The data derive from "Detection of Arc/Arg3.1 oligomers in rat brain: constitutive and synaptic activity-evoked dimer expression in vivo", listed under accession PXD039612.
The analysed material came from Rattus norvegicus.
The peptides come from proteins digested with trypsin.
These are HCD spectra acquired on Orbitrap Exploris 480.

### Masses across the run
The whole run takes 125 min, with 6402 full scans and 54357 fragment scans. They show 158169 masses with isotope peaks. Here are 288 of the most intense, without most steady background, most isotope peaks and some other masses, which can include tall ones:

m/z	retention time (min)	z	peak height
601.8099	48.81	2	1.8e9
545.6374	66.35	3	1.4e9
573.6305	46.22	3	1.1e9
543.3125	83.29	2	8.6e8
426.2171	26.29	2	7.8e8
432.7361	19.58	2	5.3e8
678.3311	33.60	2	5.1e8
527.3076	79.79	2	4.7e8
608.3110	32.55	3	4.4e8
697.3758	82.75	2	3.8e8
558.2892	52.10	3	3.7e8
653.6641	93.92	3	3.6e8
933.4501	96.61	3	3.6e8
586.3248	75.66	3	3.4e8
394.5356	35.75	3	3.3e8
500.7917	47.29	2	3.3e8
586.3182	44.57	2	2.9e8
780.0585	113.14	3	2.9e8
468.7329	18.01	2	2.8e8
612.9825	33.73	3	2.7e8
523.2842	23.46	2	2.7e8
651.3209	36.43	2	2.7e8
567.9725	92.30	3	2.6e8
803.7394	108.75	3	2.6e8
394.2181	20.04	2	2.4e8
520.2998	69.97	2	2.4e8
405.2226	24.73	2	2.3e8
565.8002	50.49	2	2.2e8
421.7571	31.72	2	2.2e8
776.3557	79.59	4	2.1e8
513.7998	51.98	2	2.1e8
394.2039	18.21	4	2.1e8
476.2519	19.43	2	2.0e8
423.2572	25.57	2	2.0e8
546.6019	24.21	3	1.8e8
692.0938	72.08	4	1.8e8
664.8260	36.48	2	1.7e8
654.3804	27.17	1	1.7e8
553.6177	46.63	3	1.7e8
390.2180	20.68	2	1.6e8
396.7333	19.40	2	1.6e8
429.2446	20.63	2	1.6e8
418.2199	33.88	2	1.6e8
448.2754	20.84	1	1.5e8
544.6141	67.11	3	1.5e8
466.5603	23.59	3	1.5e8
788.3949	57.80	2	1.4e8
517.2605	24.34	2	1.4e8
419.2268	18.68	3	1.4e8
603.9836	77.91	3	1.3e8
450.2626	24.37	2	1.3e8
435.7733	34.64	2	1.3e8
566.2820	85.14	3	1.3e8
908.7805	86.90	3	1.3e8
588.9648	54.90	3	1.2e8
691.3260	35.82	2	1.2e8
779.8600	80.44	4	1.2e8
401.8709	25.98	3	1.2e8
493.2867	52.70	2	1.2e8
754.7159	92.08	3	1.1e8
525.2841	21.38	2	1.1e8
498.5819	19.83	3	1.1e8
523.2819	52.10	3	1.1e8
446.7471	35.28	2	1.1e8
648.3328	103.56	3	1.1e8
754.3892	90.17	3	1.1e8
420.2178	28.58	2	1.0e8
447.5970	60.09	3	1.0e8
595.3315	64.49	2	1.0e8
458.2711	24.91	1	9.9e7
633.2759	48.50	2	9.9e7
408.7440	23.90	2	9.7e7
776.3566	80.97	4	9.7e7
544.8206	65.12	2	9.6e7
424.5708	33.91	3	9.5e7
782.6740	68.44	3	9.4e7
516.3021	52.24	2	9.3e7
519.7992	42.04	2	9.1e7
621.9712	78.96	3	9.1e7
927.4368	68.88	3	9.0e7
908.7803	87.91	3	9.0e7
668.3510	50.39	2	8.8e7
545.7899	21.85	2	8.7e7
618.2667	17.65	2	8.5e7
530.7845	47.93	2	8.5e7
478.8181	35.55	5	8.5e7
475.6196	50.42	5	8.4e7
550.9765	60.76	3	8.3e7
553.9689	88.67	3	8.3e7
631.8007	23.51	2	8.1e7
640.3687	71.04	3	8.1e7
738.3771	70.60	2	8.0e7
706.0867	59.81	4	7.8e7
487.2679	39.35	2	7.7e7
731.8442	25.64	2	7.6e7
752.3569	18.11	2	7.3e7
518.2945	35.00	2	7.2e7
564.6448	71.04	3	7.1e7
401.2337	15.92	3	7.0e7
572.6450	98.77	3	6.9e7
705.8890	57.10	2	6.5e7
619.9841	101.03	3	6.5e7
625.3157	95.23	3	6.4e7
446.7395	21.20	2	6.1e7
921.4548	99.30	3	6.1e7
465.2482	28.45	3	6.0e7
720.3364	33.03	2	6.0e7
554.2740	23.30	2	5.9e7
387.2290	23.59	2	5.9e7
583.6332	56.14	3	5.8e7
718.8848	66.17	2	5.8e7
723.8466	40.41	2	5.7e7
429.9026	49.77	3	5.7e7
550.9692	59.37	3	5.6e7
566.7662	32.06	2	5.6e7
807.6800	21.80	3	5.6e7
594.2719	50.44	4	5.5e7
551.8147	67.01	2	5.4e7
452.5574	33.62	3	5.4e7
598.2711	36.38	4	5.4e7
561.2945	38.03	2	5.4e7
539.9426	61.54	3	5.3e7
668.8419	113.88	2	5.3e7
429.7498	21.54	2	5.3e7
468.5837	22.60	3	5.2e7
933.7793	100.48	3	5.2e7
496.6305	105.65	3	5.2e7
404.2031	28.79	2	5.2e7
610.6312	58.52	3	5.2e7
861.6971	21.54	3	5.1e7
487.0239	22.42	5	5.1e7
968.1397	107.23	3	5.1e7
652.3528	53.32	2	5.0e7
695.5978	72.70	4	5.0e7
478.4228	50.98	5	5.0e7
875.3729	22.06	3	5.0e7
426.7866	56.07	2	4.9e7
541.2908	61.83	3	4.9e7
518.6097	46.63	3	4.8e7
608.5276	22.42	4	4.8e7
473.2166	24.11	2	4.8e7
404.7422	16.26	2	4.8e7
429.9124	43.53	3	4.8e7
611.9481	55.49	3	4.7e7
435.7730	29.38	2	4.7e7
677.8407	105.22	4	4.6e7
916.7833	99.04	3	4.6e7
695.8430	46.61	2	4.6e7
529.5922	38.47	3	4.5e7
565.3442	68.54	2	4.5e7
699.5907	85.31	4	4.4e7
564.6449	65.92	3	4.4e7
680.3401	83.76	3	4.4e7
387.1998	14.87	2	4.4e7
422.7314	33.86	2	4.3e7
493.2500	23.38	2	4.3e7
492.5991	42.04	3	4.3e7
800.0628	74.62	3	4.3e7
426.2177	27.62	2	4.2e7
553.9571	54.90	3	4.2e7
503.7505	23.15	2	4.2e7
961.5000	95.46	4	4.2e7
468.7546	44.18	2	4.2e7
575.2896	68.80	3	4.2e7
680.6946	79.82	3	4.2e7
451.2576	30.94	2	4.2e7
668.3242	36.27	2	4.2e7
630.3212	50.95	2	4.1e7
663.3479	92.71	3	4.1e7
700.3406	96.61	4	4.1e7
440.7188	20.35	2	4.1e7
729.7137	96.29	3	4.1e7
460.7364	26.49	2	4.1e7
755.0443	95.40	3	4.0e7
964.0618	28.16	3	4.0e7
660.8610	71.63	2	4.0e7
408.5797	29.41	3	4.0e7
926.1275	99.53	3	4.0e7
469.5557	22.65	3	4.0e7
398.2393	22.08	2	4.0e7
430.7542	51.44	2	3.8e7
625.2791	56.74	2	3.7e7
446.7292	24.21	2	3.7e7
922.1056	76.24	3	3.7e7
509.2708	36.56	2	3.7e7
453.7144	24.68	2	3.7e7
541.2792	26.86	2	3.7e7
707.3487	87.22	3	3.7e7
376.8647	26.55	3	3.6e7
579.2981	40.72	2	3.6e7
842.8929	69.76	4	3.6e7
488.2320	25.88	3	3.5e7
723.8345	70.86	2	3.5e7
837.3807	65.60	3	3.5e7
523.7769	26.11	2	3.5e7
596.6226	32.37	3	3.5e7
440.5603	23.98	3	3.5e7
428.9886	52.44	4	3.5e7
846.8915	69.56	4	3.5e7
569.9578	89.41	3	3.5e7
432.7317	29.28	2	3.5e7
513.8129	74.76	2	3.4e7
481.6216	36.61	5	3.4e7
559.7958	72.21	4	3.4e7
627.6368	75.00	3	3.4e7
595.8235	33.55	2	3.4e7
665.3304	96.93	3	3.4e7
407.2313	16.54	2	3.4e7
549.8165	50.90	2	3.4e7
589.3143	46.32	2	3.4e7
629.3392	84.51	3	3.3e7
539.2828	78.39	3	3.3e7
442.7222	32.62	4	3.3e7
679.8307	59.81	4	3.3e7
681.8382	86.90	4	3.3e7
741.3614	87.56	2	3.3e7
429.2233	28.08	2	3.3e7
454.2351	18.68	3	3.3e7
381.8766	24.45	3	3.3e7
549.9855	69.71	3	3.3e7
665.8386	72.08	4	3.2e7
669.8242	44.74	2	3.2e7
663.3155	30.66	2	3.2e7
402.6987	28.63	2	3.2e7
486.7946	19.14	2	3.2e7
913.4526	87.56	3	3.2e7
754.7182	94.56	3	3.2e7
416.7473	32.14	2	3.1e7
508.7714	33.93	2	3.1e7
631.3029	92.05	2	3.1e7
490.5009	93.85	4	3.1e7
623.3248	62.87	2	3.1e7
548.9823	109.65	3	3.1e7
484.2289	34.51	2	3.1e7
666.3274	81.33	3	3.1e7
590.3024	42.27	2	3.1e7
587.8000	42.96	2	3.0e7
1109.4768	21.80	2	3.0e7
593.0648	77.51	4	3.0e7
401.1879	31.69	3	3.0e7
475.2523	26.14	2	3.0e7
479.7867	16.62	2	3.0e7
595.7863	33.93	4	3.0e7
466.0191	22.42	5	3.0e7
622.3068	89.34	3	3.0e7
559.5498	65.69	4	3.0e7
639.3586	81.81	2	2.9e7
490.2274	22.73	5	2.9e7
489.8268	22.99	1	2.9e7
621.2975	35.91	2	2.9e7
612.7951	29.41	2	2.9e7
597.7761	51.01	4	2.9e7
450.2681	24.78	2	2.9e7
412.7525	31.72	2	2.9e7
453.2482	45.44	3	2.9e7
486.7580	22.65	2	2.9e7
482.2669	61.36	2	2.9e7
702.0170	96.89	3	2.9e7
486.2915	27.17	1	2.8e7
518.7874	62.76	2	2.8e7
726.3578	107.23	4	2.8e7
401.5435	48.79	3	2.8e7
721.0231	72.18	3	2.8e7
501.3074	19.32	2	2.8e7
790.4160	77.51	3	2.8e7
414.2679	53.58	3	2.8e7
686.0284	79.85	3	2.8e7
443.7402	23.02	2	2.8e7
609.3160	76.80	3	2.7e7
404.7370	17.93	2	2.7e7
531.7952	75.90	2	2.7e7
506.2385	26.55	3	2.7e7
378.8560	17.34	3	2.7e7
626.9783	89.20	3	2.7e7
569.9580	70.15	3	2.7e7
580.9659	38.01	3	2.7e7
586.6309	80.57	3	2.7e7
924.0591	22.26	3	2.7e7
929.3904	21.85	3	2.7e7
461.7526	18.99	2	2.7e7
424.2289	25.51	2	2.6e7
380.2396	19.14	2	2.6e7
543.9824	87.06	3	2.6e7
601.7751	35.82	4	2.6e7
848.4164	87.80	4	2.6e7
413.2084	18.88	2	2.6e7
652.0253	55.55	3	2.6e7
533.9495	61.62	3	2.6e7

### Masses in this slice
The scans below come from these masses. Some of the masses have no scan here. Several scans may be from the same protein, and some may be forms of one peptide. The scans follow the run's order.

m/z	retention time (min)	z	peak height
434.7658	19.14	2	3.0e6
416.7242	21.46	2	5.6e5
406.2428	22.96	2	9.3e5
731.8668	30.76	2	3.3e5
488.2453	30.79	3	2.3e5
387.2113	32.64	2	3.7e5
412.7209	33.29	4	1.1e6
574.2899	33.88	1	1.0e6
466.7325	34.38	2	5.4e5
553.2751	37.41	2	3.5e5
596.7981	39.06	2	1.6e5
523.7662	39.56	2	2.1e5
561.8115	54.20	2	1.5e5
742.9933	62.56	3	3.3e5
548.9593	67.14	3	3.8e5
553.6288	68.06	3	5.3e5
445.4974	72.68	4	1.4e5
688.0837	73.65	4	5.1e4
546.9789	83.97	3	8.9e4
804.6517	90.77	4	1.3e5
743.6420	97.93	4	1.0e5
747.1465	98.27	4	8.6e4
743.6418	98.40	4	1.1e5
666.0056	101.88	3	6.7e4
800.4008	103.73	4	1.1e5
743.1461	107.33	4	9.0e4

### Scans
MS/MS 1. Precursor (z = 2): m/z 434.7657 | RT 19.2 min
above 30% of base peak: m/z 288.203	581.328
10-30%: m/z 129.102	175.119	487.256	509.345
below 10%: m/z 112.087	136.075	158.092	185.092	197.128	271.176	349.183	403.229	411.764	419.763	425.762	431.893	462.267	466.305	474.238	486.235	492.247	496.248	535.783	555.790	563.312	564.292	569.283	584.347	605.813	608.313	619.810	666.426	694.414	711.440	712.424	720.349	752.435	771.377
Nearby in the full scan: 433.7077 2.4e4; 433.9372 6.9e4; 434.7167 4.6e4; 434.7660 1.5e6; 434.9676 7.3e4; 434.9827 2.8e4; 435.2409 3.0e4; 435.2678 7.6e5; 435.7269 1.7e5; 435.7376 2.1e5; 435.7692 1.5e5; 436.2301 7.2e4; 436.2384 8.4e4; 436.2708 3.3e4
Peptide matches: no reliable match

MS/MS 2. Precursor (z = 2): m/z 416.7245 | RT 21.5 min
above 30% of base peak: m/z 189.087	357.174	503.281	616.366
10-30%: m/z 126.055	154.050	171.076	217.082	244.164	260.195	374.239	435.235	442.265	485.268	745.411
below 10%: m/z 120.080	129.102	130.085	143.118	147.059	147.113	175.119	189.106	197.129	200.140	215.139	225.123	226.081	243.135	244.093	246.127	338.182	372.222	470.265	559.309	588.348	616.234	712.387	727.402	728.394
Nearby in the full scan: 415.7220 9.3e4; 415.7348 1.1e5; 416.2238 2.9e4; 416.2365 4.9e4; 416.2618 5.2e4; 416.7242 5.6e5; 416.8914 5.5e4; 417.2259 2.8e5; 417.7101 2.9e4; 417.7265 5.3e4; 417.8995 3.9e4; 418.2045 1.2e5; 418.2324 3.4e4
Peptide matches:
* SEIENIK | 95%
Annotated peaks: y1-H2O at 129.102; y1-NH3 at 130.085; y1 at 147.113; a2 at 189.087; int EI-CO at 215.139; b2 at 217.082; int EI-H2O at 225.123; int EN-H2O at 226.081; int EI at 243.135; int EN at 244.093; y2 at 260.195; int IEN at 357.174; y3 at 374.239; y4-H2O at 485.268; y4 at 503.281; y5 at 616.366; y6-H2O at 727.402; y6 at 745.411

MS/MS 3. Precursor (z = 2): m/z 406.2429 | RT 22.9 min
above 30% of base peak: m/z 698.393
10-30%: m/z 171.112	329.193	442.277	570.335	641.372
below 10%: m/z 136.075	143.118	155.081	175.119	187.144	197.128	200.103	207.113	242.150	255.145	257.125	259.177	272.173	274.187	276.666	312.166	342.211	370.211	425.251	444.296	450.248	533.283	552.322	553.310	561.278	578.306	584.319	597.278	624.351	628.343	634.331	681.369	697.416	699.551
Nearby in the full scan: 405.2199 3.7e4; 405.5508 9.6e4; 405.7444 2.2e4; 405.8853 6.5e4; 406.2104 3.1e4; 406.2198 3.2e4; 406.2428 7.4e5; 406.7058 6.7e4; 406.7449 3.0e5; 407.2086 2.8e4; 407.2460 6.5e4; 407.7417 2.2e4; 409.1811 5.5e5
Peptide matches:
* LGAQLGPR | 99%
Annotated peaks: a2 at 143.118; int GP at 155.081; b2 at 171.112; y1 at 175.119; int AQ at 200.103; b3 at 242.150; y2-NH3 at 255.145; int GAQ at 257.125; y2 at 272.173; y3-NH3 at 312.166; y3 at 329.193; a4 at 342.211; b4 at 370.211; y4-NH3 at 425.251; y4 at 442.277; y5-NH3 at 553.310; y5 at 570.335; y6-NH3 at 624.351; y6 at 641.372; y7-NH3 at 681.369; y7 at 698.393

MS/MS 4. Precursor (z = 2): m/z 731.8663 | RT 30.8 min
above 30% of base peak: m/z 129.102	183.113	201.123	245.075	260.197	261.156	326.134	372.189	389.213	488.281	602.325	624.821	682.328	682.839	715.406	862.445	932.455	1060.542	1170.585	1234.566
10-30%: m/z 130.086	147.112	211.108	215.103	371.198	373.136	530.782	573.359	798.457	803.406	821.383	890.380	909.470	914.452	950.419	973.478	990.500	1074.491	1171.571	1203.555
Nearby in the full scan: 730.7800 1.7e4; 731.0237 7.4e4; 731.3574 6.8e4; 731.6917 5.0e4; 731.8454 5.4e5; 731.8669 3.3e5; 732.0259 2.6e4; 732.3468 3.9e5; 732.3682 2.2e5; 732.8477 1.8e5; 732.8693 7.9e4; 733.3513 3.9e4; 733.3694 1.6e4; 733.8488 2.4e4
Peptide matches:
* VDSTKEDDLAELK | 99%
Annotated peaks: y1-H2O at 129.102; y1-NH3 at 130.086; y1 at 147.112; b2 at 215.103; y2 at 260.197; y9 2+ at 530.782; y5 at 573.359; y11 2+ at 624.821; y12 2+ at 682.328; y7 at 803.406; b8 at 890.380; y8-H2O at 914.452; y8 at 932.455; y9 at 1060.542; b10 at 1074.491; b11 at 1203.555
Looks chimeric with: EVDEQM[Oxidation]LNVQNK, 2+, precursor 731.85. Ions: y2 at 261.156; y3 at 389.213; y4 at 488.281; y5 at 602.325; y6 at 715.406; y7 at 862.445; y8 at 990.500; y10 at 1234.566

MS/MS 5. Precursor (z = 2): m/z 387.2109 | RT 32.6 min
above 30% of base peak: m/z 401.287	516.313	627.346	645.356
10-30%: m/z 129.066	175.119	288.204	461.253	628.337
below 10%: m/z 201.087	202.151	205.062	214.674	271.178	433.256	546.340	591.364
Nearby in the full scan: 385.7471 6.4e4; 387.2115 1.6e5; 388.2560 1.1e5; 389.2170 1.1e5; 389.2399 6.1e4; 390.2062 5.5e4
Peptide matches:
* GAEDLLR | 99%
Annotated peaks: b2 at 129.066; y1 at 175.119; int AE at 201.087; y2-NH3 at 271.178; y2 at 288.204; y3 at 401.287; y4 at 516.313; y5-H2O at 627.346; y5 at 645.356

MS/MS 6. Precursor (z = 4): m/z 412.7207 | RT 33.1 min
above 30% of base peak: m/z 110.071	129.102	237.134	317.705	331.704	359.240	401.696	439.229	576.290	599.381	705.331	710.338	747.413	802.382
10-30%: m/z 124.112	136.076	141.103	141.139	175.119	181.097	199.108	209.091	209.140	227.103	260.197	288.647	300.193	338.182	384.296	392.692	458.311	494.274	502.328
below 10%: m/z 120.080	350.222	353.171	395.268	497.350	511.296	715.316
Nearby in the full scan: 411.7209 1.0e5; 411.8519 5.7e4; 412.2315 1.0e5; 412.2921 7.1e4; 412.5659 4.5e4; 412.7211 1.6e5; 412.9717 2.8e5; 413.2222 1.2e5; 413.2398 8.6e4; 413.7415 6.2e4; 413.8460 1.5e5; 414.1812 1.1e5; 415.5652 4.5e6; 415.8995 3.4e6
Peptide matches:
* HVLSGT[Dehydrated]LGVPEHTYR | 75%
* HVLS[Dehydrated]GTLGVPEHTYR | 10%
Annotated peaks (first sequence): immonium H at 110.071; immonium Y at 136.076; y1 at 175.119; int PE-CO at 199.108; int PE-H2O at 209.091; a2 at 209.140; int PE at 227.103; b2 at 237.134; y4 2+ at 288.647; int VLS at 300.193; y2 at 338.182; b3 at 350.222; y5 2+ at 353.171; y6-H2O 2+ at 392.692; y6 2+ at 401.696; y3 at 439.229; b5 at 494.274; y4 at 576.290; y5 at 705.331; b8 at 747.413; y6 at 802.382

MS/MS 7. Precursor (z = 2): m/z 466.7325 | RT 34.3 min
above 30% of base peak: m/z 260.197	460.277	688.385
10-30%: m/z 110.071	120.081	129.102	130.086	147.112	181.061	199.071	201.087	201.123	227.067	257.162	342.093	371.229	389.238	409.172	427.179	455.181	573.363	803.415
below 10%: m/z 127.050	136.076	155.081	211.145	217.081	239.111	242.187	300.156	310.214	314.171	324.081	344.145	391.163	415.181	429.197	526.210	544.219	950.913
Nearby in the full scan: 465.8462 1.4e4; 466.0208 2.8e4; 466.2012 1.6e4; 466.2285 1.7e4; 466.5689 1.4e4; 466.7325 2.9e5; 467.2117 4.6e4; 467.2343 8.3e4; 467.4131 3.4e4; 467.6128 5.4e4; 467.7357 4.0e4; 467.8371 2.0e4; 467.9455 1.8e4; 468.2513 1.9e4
Against scan 4, the neutral mass is about 530.27 Da lighter. The peaks in common include scan 4's y1, y2, y5 and y7. Shifted by that mass: that scan's b10 to 544.219 (b5 here).
Peptide matches:
* EDDLAELK | 99%
Annotated peaks: y1-H2O at 129.102; y1-NH3 at 130.086; y1 at 147.112; int AE at 201.087; a2 at 217.081; b2-H2O at 227.067; y2-H2O at 242.187; y2 at 260.197; int DLA at 300.156; int LAE at 314.171; b3-H2O at 342.093; int DDL at 344.145; y3-H2O at 371.229; y3 at 389.238; int DDLA at 415.181; int DLAE at 429.197; b4-H2O at 455.181; y4 at 460.277; b5-H2O at 526.210; b5 at 544.219; y5 at 573.363; y6 at 688.385; y7 at 803.415

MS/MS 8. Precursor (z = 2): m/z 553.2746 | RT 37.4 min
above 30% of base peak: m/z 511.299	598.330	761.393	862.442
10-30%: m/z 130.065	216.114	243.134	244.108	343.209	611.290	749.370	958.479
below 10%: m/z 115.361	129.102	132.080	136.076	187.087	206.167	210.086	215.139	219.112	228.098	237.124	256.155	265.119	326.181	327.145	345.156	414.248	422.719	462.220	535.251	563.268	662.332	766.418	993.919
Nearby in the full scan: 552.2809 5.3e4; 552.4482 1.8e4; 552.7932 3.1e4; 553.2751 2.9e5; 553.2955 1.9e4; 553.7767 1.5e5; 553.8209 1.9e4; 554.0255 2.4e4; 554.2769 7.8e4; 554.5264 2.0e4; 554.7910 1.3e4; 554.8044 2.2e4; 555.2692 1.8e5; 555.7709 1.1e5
Peptide matches:
* GWTYSPAPAR | 99%
Annotated peaks: immonium Y at 136.076; a2 at 216.114; int TY-CO at 237.124; b2 at 244.108; y5 2+ at 256.155; int TY at 265.119; y3-NH3 at 326.181; b3-H2O at 327.145; y3 at 343.209; b3 at 345.156; y4 at 414.248; y8-H2O 2+ at 422.719; y5 at 511.299; y6 at 598.330; y7 at 761.393; y8 at 862.442

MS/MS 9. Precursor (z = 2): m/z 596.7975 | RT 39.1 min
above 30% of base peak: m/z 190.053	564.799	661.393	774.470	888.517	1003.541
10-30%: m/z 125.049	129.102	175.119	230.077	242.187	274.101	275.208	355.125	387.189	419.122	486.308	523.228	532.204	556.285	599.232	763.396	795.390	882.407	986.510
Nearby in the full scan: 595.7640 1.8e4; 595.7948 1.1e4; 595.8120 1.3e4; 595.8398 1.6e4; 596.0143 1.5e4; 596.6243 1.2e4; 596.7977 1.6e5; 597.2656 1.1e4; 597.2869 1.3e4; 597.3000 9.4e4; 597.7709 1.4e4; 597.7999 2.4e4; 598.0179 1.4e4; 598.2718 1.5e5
Peptide matches:
* [Acetyl]-M[Oxidation]DNLSDALKK | 99%
Annotated peaks: y1-H2O at 129.102; b1 at 190.053; int DN at 230.077; int LK at 242.187; int SDA at 274.101; y2 at 275.208; b3-CH4SO at 355.125; int LSDA at 387.189; b3 at 419.122; b4 at 532.204; parent-CH4SO 2+ at 564.799; y6 at 661.393; y7 at 774.470; y8 at 888.517; y9-NH3 at 986.510; y9 at 1003.541

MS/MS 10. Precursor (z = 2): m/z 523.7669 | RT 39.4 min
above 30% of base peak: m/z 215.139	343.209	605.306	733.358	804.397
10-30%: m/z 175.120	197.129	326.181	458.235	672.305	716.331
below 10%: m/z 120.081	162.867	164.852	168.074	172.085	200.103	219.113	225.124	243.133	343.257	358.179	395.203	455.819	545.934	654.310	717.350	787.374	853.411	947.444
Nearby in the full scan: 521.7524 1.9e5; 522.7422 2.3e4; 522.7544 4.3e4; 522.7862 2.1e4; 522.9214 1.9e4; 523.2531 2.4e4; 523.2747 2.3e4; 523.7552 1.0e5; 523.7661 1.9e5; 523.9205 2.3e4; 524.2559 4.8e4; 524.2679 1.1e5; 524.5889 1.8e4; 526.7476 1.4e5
Peptide matches:
* ELAQFDPAR | 99%
Annotated peaks: immonium F at 120.081; y1 at 175.120; int AQ at 200.103; a2 at 215.139; b2-H2O at 225.124; b2 at 243.133; y3-NH3 at 326.181; y3 at 343.209; y6-H2O 2+ at 358.179; y4 at 458.235; y5 at 605.306; y6-NH3 at 716.331; y6 at 733.358; y7-NH3 at 787.374; y7 at 804.397

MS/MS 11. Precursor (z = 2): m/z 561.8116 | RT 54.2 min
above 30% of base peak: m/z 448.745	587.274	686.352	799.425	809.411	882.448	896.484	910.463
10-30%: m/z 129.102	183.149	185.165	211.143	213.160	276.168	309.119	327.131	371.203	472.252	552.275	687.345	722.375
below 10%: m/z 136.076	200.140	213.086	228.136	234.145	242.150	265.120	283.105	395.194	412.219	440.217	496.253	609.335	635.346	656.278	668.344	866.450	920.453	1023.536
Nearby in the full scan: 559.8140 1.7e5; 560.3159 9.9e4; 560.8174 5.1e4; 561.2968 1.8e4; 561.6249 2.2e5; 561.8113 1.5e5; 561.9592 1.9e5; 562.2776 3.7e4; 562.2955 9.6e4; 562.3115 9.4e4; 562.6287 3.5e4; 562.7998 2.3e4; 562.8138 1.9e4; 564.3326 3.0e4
Peptide matches:
* VLTSGIFETR | 99%
Annotated peaks: a2 at 185.165; b2 at 213.160; y2 at 276.168; y4 at 552.275; y6 at 722.375; y7 at 809.411; y8 at 910.463; y9 at 1023.536
Looks chimeric with: ETNLESLPLVDTHSK, 3+, precursor 561.62. Ions: y2 at 234.145; y3 at 371.203; y4 at 472.252; y5 at 587.274; y7 at 799.425; y8 at 896.484

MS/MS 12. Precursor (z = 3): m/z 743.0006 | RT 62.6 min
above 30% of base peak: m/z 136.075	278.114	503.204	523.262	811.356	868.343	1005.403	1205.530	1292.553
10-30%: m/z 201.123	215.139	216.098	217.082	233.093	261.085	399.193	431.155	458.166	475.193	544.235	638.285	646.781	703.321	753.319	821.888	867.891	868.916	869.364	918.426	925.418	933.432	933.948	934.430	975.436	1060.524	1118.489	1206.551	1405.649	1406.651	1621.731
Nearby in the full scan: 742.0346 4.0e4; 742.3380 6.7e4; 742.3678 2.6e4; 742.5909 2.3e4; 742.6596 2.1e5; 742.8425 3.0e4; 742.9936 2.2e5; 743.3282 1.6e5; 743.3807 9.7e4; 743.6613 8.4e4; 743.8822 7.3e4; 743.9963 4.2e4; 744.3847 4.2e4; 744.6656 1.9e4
Peptide matches:
* YNNTISELSSLHDDDSNFR | 99%
Annotated peaks: immonium Y at 136.075; int IS at 201.123; int TI at 215.139; int NT at 216.098; int SE at 217.082; b2-NH3 at 261.085; b2 at 278.114; b4-H2O at 475.193; y8 2+ at 503.204; y4 at 523.262; y5 at 638.285; y11 2+ at 646.781; y12 2+ at 703.321; y6 at 753.319; y14 2+ at 811.356; y15 2+ at 867.891; y7 at 868.343; y16 2+ at 918.426; y17 2+ at 975.436; y8 at 1005.403; y9 at 1118.489; y10 at 1205.530; y11 at 1292.553; y12 at 1405.649; y12 13C at 1406.651; y14 at 1621.731

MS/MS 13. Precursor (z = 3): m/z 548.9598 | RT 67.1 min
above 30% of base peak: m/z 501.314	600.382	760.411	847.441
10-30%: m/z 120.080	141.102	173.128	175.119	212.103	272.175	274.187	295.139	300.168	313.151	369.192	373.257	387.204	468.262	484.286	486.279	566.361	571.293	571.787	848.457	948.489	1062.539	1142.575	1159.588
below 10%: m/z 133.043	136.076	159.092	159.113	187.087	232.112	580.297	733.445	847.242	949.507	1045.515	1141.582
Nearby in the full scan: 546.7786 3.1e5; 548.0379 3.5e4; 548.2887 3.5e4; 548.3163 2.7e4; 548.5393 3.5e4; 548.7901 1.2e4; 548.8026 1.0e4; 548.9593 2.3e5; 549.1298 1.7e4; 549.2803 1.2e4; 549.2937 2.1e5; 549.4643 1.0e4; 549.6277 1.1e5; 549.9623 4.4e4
Peptide matches:
* IWSVPNTSC[Carbamidomethyl]VQVVR | 90%
Annotated peaks: immonium C(cam) at 133.043; immonium W at 159.092; y1 at 175.119; int PN at 212.103; a2 at 272.175; y2 at 274.187; int PNT-H2O at 295.139; b2 at 300.168; int PNT at 313.151; b3-H2O at 369.192; y3 at 373.257; b3 at 387.204; b4-H2O at 468.262; y4-NH3 at 484.286; b4 at 486.279; y4 at 501.314; y10-H2O 2+ at 571.293; y10-NH3 2+ at 571.787; y10 2+ at 580.297; y5 at 600.382; y6 at 760.411; y7 at 847.441; y8 at 948.489; y9-NH3 at 1045.515; y9 at 1062.539; y10-H2O at 1141.582; y10-NH3 at 1142.575; y10 at 1159.588

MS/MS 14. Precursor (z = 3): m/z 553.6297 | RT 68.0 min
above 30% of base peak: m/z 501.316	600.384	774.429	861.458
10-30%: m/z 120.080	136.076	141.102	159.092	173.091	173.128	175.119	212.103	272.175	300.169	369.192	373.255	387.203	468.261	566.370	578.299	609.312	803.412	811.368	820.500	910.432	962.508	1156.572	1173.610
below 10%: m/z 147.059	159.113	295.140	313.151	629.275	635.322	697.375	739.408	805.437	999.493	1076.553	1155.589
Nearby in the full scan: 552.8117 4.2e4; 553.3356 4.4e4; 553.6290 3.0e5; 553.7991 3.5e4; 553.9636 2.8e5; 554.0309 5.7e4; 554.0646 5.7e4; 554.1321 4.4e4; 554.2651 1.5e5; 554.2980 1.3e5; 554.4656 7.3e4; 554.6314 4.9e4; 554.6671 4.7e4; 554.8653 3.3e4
Compared with scan 13, the neutral mass is about 14.01 Da heavier. Shared peaks include that scan's b2, b3, y1, y3, y4 and y5. Moved by the same mass: that scan's y6 to 774.429, y7 to 861.458, y8 to 962.508, y9 to 1076.553, y10 to 1173.610.
Peptide matches:
* IWSVPNTSC[Propionamide]VQVVR | 90%
Annotated peaks: immonium W at 159.092; y1 at 175.119; int PN at 212.103; a2 at 272.175; int PNT-H2O at 295.140; b2 at 300.169; int PNT at 313.151; b3-H2O at 369.192; y3 at 373.255; b3 at 387.203; b4-H2O at 468.261; y4 at 501.316; y10-H2O 2+ at 578.299; y5 at 600.384; b6 at 697.375; y6 at 774.429; y7 at 861.458; y8 at 962.508; y9 at 1076.553; y10-H2O at 1155.589; y10-NH3 at 1156.572; y10 at 1173.610

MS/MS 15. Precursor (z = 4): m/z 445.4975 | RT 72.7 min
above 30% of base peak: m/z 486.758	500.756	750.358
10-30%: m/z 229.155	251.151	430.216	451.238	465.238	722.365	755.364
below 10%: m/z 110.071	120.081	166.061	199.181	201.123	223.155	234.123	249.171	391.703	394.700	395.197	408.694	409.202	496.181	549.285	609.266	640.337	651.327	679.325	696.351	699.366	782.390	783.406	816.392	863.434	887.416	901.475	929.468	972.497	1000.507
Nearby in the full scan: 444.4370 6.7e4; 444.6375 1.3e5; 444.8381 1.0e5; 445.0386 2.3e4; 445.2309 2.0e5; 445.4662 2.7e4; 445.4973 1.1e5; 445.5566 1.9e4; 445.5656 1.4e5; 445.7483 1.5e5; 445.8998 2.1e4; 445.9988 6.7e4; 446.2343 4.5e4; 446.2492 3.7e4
Peptide matches:
* DLKLDNVLLDADGHIK | 60%
Annotated peaks: immonium H at 110.071; a2 at 201.123; y6 at 640.337; b6 at 699.366; y7 at 755.364

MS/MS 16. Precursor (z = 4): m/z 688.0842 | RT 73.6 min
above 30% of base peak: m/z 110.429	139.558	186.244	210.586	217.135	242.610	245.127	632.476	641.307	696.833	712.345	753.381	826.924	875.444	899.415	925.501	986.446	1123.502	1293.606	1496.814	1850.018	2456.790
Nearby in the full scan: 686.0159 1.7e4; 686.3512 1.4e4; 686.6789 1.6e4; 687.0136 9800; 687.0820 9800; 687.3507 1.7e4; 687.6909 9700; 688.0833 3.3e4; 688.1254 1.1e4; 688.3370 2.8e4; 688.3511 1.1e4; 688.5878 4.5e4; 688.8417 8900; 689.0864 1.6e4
Peptide matches:
* HVFEQASSNPFLVGLHSC[Carbamidomethyl]FQTTSR | 90%
Annotated peaks: y2-NH3 at 245.127; b5 at 641.307; y12 2+ at 696.833; b6 at 712.345; y13 2+ at 753.381; y14 2+ at 826.924; y15 2+ at 875.444; y7 at 899.415; y8 at 986.446; y9 at 1123.502; y11 at 1293.606

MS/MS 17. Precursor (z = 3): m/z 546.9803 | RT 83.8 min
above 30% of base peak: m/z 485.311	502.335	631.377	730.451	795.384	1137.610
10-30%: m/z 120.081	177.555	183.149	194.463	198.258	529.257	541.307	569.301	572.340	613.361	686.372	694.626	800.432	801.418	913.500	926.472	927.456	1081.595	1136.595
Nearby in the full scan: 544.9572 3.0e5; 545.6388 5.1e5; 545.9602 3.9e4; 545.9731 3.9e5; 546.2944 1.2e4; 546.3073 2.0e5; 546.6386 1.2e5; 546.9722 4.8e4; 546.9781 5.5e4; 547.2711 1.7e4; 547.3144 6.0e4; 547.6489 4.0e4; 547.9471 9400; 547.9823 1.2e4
Peptide matches:
* FTVPIPALNNSPQLK | 90%
Annotated peaks: immonium F at 120.081; y4 at 485.311; y10 2+ at 541.307; y5 at 572.340; y6 at 686.372; y7 at 800.432; y8 at 913.500; y10 at 1081.595; b11-H2O at 1136.595; b11-NH3 at 1137.610

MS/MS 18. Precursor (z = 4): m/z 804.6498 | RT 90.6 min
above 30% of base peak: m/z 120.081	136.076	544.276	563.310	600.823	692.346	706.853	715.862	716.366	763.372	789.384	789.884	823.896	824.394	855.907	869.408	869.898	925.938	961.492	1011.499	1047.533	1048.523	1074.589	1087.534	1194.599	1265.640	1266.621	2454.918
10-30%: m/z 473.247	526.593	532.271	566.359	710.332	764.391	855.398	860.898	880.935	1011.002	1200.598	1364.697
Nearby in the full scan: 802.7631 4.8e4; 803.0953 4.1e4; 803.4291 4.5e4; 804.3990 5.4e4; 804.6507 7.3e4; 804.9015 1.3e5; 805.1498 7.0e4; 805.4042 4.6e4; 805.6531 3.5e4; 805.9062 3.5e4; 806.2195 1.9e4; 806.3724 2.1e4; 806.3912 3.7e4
Peptide matches:
* LLGIHC[Carbamidomethyl]HNAALTEM[Oxidation]C[Carbamidomethyl]LVAFGNLAELESSK as its M+1 isotope | 90%
Annotated peaks: immonium F at 120.081; b8 2+ at 473.247; b14 3+ at 526.593; b10 2+ at 544.276; y5 at 563.310; b11 2+ at 600.823; y6 at 692.346; b13-H2O 2+ at 706.853; b13 2+ at 715.862; b13 2+ 13C at 716.366; y7 at 763.372; b14 2+ at 789.384; b14 2+ 13C at 789.884; b15-NH3 2+ at 860.898; b15 2+ at 869.408; b16 2+ at 925.938; b18 2+ at 1011.002; b18 2+ 13C at 1011.499; y10 at 1047.533; b10 at 1087.534; y11 at 1194.599; y12 at 1265.640; y13 at 1364.697

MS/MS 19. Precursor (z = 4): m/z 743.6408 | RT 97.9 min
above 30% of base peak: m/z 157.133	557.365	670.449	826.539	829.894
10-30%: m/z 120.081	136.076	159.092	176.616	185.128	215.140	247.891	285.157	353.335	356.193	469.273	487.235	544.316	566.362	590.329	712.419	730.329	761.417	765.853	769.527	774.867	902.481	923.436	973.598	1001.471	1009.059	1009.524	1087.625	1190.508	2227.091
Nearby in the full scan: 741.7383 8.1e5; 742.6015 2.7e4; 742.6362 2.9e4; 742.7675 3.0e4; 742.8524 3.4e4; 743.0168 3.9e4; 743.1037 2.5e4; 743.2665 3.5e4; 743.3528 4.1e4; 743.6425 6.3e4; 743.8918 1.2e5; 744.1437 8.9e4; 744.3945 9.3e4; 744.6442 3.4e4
Peptide matches:
* ALGNIC[Carbamidomethyl]YDSHSLQAQLINM[Oxidation]GVIPTLVK | 90%
Annotated peaks: immonium Y at 136.076; a2 at 157.133; b2 at 185.128; int TL at 215.140; int LGN at 285.157; b4 at 356.193; b5 at 469.273; y10 2+ at 544.316; y5 at 557.365; y6 at 670.449; y13-H2O 2+ at 712.419; b13 2+ at 730.329; b14 2+ at 765.853; y7 at 769.527; y8 at 826.539; b15 2+ at 829.894; y10 at 1087.625

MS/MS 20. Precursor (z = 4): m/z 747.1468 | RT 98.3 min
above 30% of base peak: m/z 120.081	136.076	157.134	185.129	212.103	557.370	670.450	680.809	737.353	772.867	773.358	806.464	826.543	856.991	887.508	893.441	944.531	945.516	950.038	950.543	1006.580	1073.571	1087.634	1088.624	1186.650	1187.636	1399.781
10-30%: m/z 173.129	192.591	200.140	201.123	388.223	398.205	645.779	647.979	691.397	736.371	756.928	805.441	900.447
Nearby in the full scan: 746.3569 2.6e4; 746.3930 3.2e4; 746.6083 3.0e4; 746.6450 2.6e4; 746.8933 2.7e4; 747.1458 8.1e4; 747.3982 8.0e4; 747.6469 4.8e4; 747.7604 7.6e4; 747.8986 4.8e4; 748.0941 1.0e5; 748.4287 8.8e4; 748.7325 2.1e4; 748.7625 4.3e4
Peptide matches: unassigned

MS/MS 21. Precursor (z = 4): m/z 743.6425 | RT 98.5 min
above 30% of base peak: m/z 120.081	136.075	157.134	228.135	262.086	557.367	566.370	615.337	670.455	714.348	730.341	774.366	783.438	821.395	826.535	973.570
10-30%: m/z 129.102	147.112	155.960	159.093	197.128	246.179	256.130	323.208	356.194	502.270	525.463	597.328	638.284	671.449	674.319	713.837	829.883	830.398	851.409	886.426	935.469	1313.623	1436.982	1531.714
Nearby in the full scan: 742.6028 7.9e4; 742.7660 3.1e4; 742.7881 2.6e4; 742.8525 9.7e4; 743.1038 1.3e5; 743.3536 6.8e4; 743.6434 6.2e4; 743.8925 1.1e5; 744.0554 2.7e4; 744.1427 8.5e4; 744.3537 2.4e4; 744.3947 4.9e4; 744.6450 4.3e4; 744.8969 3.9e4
The same precursor as scan 19. The peaks in common include scan 19's b4, b13 2+, b15 2+, y5, y6 and y8.
Peptide matches:
* ALGNIC[Carbamidomethyl]YDSHSLQAQLINM[Oxidation]GVIPTLVK | 90%
Annotated peaks: y1-H2O at 129.102; immonium Y at 136.075; y1 at 147.112; a2 at 157.134; y2 at 246.179; b4 at 356.194; y5 at 557.367; y6 at 670.455; b13 2+ at 730.341; b7-H2O at 774.366; y8 at 826.535; b15 2+ at 829.883; b16 2+ at 886.426; y9 at 973.570

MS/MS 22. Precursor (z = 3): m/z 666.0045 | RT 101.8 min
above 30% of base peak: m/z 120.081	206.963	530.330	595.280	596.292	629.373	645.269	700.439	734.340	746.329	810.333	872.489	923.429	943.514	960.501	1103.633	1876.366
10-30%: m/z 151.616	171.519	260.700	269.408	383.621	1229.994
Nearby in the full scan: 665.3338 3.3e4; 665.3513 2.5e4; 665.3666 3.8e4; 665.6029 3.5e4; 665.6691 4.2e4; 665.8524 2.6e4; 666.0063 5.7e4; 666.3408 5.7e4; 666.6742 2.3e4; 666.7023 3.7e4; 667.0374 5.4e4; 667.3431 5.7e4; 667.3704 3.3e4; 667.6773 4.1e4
Peptide matches:
* TASDLM[Oxidation]VLLLLGDESM[Oxidation]QK | 60%
Annotated peaks: b7 at 734.340; y7-CH4SO at 746.329; y7 at 810.333; y8 at 923.429; b9 at 960.501

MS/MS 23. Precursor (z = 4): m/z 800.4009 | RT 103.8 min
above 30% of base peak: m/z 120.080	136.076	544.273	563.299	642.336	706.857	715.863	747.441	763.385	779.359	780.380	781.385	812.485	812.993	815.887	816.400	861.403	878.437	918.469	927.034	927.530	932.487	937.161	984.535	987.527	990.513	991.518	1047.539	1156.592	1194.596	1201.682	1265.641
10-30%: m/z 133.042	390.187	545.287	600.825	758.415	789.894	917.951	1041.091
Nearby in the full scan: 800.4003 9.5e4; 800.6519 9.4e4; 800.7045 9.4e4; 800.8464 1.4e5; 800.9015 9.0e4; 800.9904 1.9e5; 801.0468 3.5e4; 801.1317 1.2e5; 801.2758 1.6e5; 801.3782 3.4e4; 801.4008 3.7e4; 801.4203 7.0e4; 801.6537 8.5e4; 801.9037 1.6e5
Peptide matches:
* LLGIHC[Carbamidomethyl]HNAALTEMC[Carbamidomethyl]LVAFGNLAELESSK | 90%
Annotated peaks: immonium F at 120.080; immonium C(cam) at 133.042; b10 2+ at 544.273; y5-H2O at 545.287; y5 at 563.299; b11 2+ at 600.825; b12-H2O 2+ at 642.336; b13-H2O 2+ at 706.857; b13 2+ at 715.863; y7 at 763.385; b14 2+ at 781.385; b15 2+ at 861.403; b16 2+ at 917.951; y9 at 990.513; y9 13C at 991.518; y10 at 1047.539; y11 at 1194.596; y12 at 1265.641

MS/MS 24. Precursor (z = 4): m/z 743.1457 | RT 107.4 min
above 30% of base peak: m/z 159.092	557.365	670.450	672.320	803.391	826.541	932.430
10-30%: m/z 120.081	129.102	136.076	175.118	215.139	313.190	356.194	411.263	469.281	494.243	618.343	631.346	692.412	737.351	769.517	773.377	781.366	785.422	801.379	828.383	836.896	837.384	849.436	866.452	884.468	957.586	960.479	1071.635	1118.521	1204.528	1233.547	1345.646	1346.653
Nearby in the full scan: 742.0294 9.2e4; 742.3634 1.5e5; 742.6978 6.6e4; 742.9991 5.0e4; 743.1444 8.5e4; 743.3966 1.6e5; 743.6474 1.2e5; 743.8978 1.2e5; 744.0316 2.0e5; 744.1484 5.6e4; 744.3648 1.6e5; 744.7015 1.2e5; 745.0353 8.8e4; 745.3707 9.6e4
Peptide matches: unknown

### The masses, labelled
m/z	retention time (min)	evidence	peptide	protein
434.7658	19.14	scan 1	unknown	-
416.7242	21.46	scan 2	SEIENIK	Krt4 (or a close relative)
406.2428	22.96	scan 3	LGAQLGPR	Ildr2
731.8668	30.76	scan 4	VDSTKEDDLAELK	Rap1gds1
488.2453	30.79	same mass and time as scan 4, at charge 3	VDSTKEDDLAELK	Rap1gds1
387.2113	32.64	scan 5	GAEDLLR	Snx15
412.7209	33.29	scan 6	HVLSGT[Dehydrated]LGVPEHTYR (site uncertain)	Thy1
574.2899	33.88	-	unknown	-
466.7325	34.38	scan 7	EDDLAELK	Rap1gds1
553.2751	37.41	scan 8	GWTYSPAPAR	Ildr2
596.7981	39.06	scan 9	[Acetyl]-M[Oxidation]DNLSDALKK	Rap1gds1
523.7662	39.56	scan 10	ELAQFDPAR	Ildr2
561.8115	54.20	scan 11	VLTSGIFETR	Gnal
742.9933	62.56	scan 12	YNNTISELSSLHDDDSNFR	Ildr2
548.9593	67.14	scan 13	IWSVPNTSC[Carbamidomethyl]VQVVR	Prpf19
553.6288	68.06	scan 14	IWSVPNTSC[Propionamide]VQVVR	Prpf19
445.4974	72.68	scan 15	DLKLDNVLLDADGHIK (uncertain)	Prkcz, if the peptide is right
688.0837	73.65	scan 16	HVFEQASSNPFLVGLHSC[Carbamidomethyl]FQTTSR	Prkcz
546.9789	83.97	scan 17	FTVPIPALNNSPQLK	Snx15
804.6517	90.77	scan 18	LLGIHC[Carbamidomethyl]HNAALTEM[Oxidation]C[Carbamidomethyl]LVAFGNLAELESSK as its M+1 isotope	Rap1gds1
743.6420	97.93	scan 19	ALGNIC[Carbamidomethyl]YDSHSLQAQLINM[Oxidation]GVIPTLVK	a variant or close relative of Rap1gds1
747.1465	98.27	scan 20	unknown	-
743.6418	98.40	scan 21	ALGNIC[Carbamidomethyl]YDSHSLQAQLINM[Oxidation]GVIPTLVK	a variant or close relative of Rap1gds1
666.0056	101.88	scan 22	TASDLM[Oxidation]VLLLLGDESM[Oxidation]QK (uncertain)	Rap1gds1, if the peptide is right
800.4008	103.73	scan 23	LLGIHC[Carbamidomethyl]HNAALTEMC[Carbamidomethyl]LVAFGNLAELESSK	Rap1gds1
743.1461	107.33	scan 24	unknown	-

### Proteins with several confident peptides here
- Scans 3, 8, 10 and 12: 4 peptides of Immunoglobulin-like domain containing receptor 2 (Ildr2, D3ZGJ1). These scans cover residues 333-341, 347-365, 507-516 and 569-576 of its 661 residues.
- Scans 4, 7, 9, 18, 19, 21 and 23: 5 peptides of Rap1 GTPase-GDP dissociation stimulator 1 (Rap1gds1, A0A0G2K1D2) or of its close relatives. Scan 22 may belong here too.
- Scans 5 and 17: 2 peptides of Sorting nexin-15 (Snx15, Q4V896). These scans cover residues 100-121 of its 338 residues.